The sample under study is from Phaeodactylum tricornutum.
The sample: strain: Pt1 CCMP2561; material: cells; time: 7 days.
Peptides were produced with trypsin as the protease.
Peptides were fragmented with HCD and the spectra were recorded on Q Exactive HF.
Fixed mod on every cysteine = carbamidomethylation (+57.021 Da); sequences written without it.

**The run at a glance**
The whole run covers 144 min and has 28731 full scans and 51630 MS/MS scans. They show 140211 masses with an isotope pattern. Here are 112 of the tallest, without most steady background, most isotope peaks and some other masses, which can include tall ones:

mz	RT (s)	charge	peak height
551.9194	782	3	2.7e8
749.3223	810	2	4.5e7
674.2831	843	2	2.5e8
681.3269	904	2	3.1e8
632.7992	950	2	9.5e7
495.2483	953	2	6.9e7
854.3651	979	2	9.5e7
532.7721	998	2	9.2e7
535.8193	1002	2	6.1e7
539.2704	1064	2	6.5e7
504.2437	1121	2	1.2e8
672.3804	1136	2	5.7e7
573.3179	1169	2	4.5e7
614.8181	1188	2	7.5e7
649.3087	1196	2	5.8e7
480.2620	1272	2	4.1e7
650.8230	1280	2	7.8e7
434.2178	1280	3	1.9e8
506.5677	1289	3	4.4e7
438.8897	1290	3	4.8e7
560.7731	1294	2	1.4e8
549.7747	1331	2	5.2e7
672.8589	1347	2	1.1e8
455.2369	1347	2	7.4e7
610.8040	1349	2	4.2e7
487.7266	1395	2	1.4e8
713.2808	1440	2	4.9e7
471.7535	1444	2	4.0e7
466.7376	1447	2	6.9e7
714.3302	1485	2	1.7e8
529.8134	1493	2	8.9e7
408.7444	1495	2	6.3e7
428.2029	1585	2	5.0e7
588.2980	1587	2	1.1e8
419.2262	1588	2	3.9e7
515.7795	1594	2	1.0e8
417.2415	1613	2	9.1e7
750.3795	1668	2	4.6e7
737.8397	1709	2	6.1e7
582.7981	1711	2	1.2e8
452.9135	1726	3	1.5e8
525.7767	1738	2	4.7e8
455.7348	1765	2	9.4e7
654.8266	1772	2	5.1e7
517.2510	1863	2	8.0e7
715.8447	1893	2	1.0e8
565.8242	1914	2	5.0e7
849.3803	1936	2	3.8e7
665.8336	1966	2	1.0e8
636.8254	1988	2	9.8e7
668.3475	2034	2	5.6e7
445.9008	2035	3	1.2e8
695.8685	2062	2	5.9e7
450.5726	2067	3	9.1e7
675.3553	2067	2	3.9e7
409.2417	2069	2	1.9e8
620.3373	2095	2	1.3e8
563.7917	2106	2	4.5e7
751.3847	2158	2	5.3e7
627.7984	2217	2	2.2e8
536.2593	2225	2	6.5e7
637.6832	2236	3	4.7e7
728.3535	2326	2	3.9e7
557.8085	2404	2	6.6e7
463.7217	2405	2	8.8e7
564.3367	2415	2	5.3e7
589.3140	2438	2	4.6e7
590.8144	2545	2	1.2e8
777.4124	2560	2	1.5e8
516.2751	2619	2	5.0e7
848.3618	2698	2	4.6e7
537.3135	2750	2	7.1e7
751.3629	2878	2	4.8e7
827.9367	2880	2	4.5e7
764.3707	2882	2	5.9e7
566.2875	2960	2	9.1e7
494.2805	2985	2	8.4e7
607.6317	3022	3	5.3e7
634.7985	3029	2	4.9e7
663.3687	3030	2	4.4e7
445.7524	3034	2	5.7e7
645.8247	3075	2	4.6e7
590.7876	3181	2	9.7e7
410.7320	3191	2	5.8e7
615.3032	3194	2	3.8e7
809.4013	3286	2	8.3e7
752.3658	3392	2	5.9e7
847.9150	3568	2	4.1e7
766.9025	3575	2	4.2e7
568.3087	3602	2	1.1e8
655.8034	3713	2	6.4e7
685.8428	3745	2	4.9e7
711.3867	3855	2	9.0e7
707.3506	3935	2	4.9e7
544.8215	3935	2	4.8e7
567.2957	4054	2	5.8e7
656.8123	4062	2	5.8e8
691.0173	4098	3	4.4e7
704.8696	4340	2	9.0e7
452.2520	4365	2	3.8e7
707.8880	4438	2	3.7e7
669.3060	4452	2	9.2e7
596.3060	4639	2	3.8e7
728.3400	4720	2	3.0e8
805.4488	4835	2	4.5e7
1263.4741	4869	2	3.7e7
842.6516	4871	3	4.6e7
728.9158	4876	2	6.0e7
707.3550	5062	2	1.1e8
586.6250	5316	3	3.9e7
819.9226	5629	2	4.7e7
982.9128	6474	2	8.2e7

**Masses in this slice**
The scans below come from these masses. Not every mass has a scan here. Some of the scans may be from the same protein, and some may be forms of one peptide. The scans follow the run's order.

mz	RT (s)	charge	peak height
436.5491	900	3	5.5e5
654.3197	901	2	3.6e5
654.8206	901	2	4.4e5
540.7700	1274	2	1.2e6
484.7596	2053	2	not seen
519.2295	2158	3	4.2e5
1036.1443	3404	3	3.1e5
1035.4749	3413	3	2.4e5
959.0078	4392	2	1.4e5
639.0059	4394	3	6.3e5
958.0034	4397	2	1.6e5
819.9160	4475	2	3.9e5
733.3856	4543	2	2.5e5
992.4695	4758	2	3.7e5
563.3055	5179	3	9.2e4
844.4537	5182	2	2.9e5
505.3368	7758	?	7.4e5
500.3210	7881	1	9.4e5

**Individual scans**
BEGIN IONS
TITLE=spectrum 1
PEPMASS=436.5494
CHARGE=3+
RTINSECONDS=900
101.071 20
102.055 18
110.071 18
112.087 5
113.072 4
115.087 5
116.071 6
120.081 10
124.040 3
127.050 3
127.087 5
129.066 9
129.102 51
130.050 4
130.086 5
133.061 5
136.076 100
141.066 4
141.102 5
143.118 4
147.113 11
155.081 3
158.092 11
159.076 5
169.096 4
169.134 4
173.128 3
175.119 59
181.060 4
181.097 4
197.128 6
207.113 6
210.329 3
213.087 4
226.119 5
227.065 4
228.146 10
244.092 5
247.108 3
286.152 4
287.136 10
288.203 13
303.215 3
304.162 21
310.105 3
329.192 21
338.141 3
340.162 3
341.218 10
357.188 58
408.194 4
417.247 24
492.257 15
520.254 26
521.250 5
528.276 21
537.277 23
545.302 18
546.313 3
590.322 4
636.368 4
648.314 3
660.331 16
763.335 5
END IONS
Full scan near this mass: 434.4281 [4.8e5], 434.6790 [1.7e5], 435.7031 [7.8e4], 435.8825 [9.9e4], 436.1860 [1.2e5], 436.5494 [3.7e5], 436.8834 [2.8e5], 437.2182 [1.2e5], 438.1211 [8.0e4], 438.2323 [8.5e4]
Matched peaks: 101.07: imm Q, 102.06: imm E, 112.09: imm R-NH3, 136.08: imm Y, 158.09: y1-NH3, 175.12: y1, 228.15: b2, 244.09: int. QD, 286.15: y2-H2O, 287.14: y2-NH3, 304.16: y2, 329.19: a3, 340.16: b3-NH3, 357.19: b3, 417.25: y3, 492.26: a4, 520.25: b4, 528.28: y4-NH3, 545.30: y4, 648.31: b5, 660.33: y5, 763.34: b6
Best candidate: RAEYQDQLER, probability 99%
Source protein: AAA+ ATPase domain-containing protein (PHATRDRAFT_44478, B7FU93)

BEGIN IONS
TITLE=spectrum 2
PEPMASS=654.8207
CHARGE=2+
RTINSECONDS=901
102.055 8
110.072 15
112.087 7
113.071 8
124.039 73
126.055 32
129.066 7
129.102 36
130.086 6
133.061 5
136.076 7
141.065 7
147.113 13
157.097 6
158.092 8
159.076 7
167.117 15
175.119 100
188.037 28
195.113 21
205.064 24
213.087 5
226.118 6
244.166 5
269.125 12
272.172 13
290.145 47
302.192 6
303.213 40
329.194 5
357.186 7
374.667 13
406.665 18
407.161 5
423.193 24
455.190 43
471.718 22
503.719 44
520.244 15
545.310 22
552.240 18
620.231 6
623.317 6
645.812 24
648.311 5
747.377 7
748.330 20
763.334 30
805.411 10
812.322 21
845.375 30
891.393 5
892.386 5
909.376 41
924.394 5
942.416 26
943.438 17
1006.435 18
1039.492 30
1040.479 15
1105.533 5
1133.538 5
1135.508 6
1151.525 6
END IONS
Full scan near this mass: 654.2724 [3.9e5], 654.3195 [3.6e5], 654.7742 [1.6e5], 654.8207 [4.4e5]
Matched peaks: 102.06: imm E, 112.09: imm R-NH3, 136.08: imm Y, 158.09: y1-NH3, 175.12: y1, 329.19: a3, 357.19: b3, 520.24: b4, 545.31: y4, 645.81: p-NH3++, 648.31: b5, 763.33: b6, 891.39: b7, 1133.54: b9, 1151.53: y9
Best candidate: RAEYQDQLER with an M+1 precursor, probability 99%
Source protein: AAA+ ATPase domain-containing protein (PHATRDRAFT_44478, B7FU93)

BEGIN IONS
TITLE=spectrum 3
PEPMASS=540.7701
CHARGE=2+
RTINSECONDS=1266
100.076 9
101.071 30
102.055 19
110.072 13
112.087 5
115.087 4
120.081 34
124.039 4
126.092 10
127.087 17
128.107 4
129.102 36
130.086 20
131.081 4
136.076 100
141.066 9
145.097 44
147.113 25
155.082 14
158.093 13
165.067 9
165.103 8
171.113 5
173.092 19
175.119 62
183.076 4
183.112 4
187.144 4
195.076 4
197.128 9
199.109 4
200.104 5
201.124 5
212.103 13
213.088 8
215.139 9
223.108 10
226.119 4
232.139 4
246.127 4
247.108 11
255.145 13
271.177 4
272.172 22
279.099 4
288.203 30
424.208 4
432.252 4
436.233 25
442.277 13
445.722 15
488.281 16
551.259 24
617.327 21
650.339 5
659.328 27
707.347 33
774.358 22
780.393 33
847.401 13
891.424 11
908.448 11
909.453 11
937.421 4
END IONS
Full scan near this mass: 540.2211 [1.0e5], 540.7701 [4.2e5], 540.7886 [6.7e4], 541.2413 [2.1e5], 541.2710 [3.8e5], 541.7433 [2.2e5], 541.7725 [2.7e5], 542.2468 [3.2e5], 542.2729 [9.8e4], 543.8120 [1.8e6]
Matched peaks: 101.07: imm Q, 102.06: imm E, 112.09: imm R-NH3, 136.08: imm Y, 145.10: a2, 155.08: b2-H2O, 158.09: y1-NH3, 173.09: b2, 175.12: y1, 271.18: y2-NH3, 288.20: y2, 445.72: y7-H2O++, 488.28: y4, 617.33: y5, 780.39: y6, 891.42: y7-NH3, 908.45: y7, 909.45: y7 isotope
Best candidate: TAQYEAELR, probability 99%
Source protein: AAA+ ATPase domain-containing protein (PHATRDRAFT_44478, B7FU93)

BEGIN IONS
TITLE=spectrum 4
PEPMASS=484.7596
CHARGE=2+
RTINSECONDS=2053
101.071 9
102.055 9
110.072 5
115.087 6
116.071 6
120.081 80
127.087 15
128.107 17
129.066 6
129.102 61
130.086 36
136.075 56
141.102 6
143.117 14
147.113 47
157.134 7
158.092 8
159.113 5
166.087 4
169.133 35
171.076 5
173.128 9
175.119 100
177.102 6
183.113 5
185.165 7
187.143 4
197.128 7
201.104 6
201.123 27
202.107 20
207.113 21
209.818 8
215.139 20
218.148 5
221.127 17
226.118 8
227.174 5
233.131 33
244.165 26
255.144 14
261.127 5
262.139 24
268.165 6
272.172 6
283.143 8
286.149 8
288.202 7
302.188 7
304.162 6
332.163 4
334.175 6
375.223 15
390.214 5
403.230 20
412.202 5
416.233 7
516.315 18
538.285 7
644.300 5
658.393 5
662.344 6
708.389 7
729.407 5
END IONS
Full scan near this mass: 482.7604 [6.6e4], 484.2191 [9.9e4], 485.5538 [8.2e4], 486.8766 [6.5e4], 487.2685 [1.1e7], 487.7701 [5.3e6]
Matched peaks: 129.10: y1-H2O, 130.09: y1-NH3, 136.08: imm Y, 147.11: y1, 197.13: b2-CH4SO, 233.13: a2, 261.13: b2, 262.14: y2, 268.17: b3-CH4SO, 332.16: b3, 334.18: int. AVY, 375.22: y3, 538.29: y4, 708.39: y6
Best candidate: M[Oxidation]IAVYIDK, probability 99%
Source protein: AAA+ ATPase domain-containing protein (PHATRDRAFT_44478, B7FU93)

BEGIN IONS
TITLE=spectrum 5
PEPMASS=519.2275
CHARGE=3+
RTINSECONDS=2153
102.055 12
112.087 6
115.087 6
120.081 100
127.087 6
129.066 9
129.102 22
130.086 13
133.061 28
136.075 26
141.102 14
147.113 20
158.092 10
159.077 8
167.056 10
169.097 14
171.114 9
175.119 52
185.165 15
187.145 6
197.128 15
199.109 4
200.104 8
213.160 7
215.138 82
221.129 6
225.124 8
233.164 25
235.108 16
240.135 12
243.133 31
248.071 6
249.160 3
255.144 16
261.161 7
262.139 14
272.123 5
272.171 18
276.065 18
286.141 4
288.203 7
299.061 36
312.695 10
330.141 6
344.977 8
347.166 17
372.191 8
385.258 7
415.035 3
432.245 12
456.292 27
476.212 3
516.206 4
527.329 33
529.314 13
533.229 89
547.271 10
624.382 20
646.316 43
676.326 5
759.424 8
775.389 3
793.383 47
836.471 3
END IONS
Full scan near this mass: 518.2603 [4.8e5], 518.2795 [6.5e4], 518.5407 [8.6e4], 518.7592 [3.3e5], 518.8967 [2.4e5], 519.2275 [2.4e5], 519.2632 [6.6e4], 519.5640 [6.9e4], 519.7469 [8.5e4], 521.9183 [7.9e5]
Matched peaks: nothing assigned
Best candidate: no confident match
Seems to contain ions of: EIFIGEGDR (2+), giving 175.12: y1, 243.13: b2, 347.17: y3, 476.21: y4, 533.23: y5, 646.32: y6, 793.38: y7

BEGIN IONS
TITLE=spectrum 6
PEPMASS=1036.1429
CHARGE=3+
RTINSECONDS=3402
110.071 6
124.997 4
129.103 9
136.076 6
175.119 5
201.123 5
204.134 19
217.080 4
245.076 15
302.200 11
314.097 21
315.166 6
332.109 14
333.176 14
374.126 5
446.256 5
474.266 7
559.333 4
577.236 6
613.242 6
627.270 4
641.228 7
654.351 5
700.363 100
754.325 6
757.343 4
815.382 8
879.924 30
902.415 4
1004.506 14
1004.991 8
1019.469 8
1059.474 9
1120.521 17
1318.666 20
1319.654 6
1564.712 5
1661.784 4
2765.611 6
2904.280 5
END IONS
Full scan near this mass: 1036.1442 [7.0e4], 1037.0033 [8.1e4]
Matched peaks: 175.12: y1, 201.12: int. SL, 217.08: a2, 245.08: b2, 314.10: b3-H2O, 332.11: b3, 474.27: y4, 700.36: y6, 815.38: y7, 879.92: y18++, 1019.47: y9, 1120.52: y10, 1564.71: y16, 1661.78: y17
Best candidate: DESLSQAM[Oxidation]KPENPPSGGGSVTGFDPEGLER with an M+2 precursor, probability 85%; alternatively DESLSQAM[Oxidation]KPEN[Deamidated]PPSGGGSVTGFDPEGLER with an M+1 precursor, probability 5%
Deamidation and a 13C precursor both add about 1 Da.
Source protein: AAA+ ATPase domain-containing protein (PHATRDRAFT_44478, B7FU93)

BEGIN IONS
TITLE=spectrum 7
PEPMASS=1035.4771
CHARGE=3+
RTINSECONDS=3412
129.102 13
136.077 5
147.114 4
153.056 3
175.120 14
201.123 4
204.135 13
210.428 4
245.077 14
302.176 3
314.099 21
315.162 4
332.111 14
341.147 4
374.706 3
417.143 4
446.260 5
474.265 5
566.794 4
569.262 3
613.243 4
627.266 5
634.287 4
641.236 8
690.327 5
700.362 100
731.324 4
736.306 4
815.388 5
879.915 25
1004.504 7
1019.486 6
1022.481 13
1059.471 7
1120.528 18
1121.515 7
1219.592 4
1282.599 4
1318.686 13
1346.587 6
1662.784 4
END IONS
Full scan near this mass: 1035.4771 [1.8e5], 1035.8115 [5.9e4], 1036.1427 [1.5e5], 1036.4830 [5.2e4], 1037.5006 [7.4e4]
Matched peaks: 175.12: y1, 201.12: int. SL, 245.08: b2, 314.10: b3-H2O, 332.11: b3, 341.15: int. PEN, 474.27: y4, 700.36: y6, 731.32: b7, 815.39: y7, 879.92: y18++, 1019.49: y9, 1120.53: y10, 1219.59: y11, 1282.60: b12-CH4SO, 1346.59: b12
Best candidate: DESLSQAM[Oxidation]KPENPPSGGGSVTGFDPEGLER, probability 90%
Source protein: AAA+ ATPase domain-containing protein (PHATRDRAFT_44478, B7FU93)

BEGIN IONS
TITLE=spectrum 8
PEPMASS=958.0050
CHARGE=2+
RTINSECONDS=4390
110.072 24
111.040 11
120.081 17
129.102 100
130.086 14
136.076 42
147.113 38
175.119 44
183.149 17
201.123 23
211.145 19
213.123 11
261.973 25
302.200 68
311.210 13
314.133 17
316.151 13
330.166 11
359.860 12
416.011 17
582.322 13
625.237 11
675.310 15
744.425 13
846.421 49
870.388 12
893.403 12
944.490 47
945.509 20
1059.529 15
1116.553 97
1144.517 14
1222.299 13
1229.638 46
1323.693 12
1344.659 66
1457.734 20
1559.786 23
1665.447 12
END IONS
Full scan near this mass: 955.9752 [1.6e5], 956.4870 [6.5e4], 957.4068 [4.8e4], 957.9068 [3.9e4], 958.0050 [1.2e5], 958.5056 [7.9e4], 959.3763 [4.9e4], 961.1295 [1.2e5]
Matched peaks: 175.12: y1, 211.15: b2-NH3, 330.17: int. VET, 744.43: y6, 944.49: y8, 1059.53: y9, 1116.55: y10, 1229.64: y11, 1344.66: y12, 1457.73: y13
Best candidate: KVETIDIGDAEIEEVVR, probability 99%
Source protein: AAA+ ATPase domain-containing protein (PHATRDRAFT_44478, B7FU93)

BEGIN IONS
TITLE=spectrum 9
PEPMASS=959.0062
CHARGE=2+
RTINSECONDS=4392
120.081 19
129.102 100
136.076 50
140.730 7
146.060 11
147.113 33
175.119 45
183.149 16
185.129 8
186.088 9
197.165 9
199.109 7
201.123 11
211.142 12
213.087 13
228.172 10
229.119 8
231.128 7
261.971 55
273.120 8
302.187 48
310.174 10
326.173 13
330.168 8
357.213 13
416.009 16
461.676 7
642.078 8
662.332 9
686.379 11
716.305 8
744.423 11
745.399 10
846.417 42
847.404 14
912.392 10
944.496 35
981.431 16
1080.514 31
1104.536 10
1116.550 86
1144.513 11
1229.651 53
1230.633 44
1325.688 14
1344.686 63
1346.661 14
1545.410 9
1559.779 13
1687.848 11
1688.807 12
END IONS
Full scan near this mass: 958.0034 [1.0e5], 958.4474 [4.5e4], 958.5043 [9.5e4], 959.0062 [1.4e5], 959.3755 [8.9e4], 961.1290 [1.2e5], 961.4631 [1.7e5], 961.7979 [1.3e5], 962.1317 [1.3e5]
Matched peaks: 175.12: y1, 211.14: b2-NH3, 228.17: b2, 330.17: int. VET, 357.21: b3, 686.38: b6, 744.42: y6, 944.50: y8, 1116.55: y10, 1229.65: y11, 1344.69: y12, 1687.85: y15
Best candidate: KVETIDIGDAEIEEVVR with an M+2 precursor, probability 99%
Source protein: AAA+ ATPase domain-containing protein (PHATRDRAFT_44478, B7FU93)

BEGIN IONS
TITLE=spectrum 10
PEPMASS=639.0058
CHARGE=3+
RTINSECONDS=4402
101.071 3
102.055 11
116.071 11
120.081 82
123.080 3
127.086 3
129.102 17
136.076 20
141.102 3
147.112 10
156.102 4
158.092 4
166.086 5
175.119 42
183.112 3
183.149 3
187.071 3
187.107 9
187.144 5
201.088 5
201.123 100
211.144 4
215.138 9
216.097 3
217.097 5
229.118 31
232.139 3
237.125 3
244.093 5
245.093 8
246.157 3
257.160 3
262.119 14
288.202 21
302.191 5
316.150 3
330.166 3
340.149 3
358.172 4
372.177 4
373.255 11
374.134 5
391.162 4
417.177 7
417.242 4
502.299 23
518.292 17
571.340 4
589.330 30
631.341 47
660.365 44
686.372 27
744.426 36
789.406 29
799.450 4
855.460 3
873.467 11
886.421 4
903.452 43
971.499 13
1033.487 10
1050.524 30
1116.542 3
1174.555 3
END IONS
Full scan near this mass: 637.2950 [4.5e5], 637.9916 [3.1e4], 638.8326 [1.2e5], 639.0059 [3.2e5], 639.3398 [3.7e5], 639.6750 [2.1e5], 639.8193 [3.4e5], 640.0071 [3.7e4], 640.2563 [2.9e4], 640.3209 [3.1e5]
Same neutral mass as scan 8, in a different charge state and at about the same time. Recurring here: scan 8's y1, y6 and y10.
Matched peaks: 102.06: imm E, 158.09: y1-NH3, 175.12: y1, 211.14: b2-NH3, 244.09: int. GDA, 257.16: y2-NH3, 330.17: int. VET, 372.18: int. EIE, 373.26: y3, 502.30: y4, 571.34: b5, 631.34: y5, 686.37: b6, 744.43: y6, 799.45: b7, 855.46: y7-H2O, 873.47: y7, 971.50: b9, 1116.54: y10
Best candidate: KVETIDIGDAEIEEVVR, probability 99%
Source protein: AAA+ ATPase domain-containing protein (PHATRDRAFT_44478, B7FU93)
Further peaks fit a co-eluting peptide: DIFNEAATELR (2+), giving 229.12: b2, 288.20: y2, 417.24: y3, 518.29: y4, 589.33: y5, 660.37: y6, 789.41: y7, 903.45: y8, 1050.52: y9

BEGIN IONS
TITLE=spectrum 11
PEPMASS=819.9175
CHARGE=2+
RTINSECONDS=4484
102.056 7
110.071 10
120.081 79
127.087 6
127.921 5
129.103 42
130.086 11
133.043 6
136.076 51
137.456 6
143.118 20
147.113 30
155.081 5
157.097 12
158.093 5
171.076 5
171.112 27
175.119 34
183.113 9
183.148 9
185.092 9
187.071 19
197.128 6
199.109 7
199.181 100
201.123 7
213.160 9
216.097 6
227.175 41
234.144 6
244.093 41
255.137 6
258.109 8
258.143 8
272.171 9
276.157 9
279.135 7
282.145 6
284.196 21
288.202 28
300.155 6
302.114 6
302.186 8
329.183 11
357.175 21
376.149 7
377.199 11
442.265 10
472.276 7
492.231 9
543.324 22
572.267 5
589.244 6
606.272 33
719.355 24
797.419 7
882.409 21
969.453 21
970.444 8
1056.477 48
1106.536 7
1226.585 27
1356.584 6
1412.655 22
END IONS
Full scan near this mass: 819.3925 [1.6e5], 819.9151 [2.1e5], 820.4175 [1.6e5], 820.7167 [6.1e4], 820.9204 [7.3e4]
Matched peaks: 102.06: imm E, 129.10: y1-H2O, 130.09: y1-NH3, 136.08: imm Y, 143.12: int. LG-CO, 147.11: y1, 171.11: int. LG, 183.11: int. LS-H2O, 187.07: int. GE, 199.18: a2, 201.12: int. LS, 227.18: b2, 244.09: int. GEG, 258.14: y2-H2O, 276.16: y2, 282.15: int. LGE-H2O, 284.20: b3, 300.16: int. LGE, 357.18: int. LGEG, 377.20: y3, 492.23: y4, 589.24: y5-NH3, 606.27: y5, 719.36: y6, 882.41: y7, 969.45: y8, 1056.48: y9, 1226.59: y11, 1412.66: y13
Best candidate: LLGEGLSSYLNDTEK, probability 99%
Source protein: AAA+ ATPase domain-containing protein (PHATRDRAFT_44478, B7FU93)

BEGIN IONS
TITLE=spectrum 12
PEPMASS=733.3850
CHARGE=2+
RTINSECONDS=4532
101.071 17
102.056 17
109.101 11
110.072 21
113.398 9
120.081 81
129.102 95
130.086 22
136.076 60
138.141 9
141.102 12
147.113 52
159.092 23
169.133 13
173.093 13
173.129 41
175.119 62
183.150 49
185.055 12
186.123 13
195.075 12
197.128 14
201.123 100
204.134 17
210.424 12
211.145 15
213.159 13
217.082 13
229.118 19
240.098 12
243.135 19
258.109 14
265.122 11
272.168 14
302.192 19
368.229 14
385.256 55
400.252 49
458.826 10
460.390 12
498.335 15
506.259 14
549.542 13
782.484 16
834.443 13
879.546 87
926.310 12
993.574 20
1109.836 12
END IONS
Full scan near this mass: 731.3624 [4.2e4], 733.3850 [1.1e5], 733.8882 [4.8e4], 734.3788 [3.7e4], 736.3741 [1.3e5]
Matched peaks: 102.06: imm E, 175.12: y1, 201.12: a2, 229.12: b2, 368.23: y3-NH3, 385.26: y3, 498.34: y4, 782.48: y7, 879.55: y8, 993.57: y9
Best candidate: DLDENPGNILPLR, probability 98%
Source protein: riboflavin kinase (PTTT1_LOCUS40633, A0A8J9X732)

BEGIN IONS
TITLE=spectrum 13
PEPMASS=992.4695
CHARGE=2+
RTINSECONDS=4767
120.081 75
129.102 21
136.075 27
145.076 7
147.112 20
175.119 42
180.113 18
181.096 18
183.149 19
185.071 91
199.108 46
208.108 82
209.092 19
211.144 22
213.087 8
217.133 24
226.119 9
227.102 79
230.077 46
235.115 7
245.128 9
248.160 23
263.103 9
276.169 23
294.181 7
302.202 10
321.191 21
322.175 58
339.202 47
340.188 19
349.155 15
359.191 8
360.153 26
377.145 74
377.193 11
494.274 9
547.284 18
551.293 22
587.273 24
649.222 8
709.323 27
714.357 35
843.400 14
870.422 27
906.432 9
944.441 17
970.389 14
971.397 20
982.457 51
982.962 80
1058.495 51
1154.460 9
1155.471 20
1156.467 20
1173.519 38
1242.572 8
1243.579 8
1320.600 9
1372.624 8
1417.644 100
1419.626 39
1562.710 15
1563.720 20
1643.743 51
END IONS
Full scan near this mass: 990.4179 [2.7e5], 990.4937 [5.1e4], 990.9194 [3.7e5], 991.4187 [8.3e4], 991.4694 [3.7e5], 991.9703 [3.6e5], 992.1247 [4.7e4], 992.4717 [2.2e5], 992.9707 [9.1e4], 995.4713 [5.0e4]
Matched peaks: 175.12: y1, 587.27: y5, 870.42: y8, 982.46: b9, 1242.57: y11, 1243.58: y11 isotope, 1563.72: y14-H2O
Best candidate: EGVNPLEGWEPSVPEGER with an M+3 precursor, probability 45%; alternatively EGVN[Deamidated]PLEGWEPSVPEGER with an M+2 precursor, probability 5%; alternatively other, probability 50%
Deamidation and a 13C precursor both add about 1 Da.
Source protein: UTP-monosaccharide-1-phosphate uridylyltransferase (PHATRDRAFT_54493, B7FZ25), if the peptide is right

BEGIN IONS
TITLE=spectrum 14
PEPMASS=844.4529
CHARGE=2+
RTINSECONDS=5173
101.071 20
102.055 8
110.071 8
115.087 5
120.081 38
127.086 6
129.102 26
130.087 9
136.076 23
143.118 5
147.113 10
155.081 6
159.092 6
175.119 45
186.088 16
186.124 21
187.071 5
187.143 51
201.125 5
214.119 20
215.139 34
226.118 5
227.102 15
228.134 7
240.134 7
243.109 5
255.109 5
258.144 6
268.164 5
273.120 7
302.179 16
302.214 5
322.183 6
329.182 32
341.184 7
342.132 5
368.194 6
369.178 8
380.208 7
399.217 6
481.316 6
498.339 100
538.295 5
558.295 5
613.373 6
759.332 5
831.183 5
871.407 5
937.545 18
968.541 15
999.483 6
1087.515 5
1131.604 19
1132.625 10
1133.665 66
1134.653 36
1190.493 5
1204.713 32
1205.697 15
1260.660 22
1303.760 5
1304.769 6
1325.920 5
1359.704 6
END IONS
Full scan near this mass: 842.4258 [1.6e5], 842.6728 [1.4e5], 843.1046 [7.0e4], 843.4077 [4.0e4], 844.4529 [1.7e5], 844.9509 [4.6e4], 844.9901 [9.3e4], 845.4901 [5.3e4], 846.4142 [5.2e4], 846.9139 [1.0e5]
Matched peaks: 101.07: imm Q, 102.06: imm E, 136.08: imm Y, 175.12: y1, 187.14: a2, 215.14: b2, 329.18: b3, 481.32: y4-NH3, 498.34: y4, 613.37: y5, 968.54: y8, 1131.60: y9, 1260.66: y10
Best candidate: TLNVEYNQLDPLLR, probability 99%
Source protein: UTP-monosaccharide-1-phosphate uridylyltransferase (PHATRDRAFT_54493, B7FZ25)

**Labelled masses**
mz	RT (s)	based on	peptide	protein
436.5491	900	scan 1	RAEYQDQLER	AAA+ ATPase domain-containing protein (B7FU93)
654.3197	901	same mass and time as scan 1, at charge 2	RAEYQDQLER	AAA+ ATPase domain-containing protein (B7FU93)
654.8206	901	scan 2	RAEYQDQLER with an M+1 precursor	AAA+ ATPase domain-containing protein (B7FU93)
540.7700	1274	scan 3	TAQYEAELR	AAA+ ATPase domain-containing protein (B7FU93)
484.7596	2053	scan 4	M[Oxidation]IAVYIDK	AAA+ ATPase domain-containing protein (B7FU93)
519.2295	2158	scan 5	unknown	-
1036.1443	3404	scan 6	DESLSQAM[Oxidation]KPENPPSGGGSVTGFDPEGLER with an M+2 precursor	AAA+ ATPase domain-containing protein (B7FU93)
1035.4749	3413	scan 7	DESLSQAM[Oxidation]KPENPPSGGGSVTGFDPEGLER	AAA+ ATPase domain-containing protein (B7FU93)
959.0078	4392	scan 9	KVETIDIGDAEIEEVVR with an M+2 precursor	AAA+ ATPase domain-containing protein (B7FU93)
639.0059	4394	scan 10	KVETIDIGDAEIEEVVR	AAA+ ATPase domain-containing protein (B7FU93)
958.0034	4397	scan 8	KVETIDIGDAEIEEVVR	AAA+ ATPase domain-containing protein (B7FU93)
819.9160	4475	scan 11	LLGEGLSSYLNDTEK	AAA+ ATPase domain-containing protein (B7FU93)
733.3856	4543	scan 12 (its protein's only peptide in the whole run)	DLDENPGNILPLR	riboflavin kinase (A0A8J9X732) (rests on one peptide)
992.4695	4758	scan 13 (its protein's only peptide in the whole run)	EGVNPLEGWEPSVPEGER with an M+3 precursor (only a guess)	UTP-monosaccharide-1-phosphate uridylyltransferase (B7FZ25), if the peptide is right (rests on one peptide)
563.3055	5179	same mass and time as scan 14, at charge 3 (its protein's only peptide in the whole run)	TLNVEYNQLDPLLR	UTP-monosaccharide-1-phosphate uridylyltransferase (B7FZ25) (rests on one peptide)
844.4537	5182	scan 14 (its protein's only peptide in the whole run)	TLNVEYNQLDPLLR	UTP-monosaccharide-1-phosphate uridylyltransferase (B7FZ25) (rests on one peptide)
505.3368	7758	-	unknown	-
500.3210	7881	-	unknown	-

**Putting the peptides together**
- Scans 1, 2, 3, 4, 6, 7, 8, 9, 10 and 11: 6 peptides of AAA+ ATPase domain-containing protein (PHATRDRAFT_44478, B7FU93). These scans cover residues 11-40, 112-121, 156-164, 215-229, 470-477 and 489-505 of its 549 residues.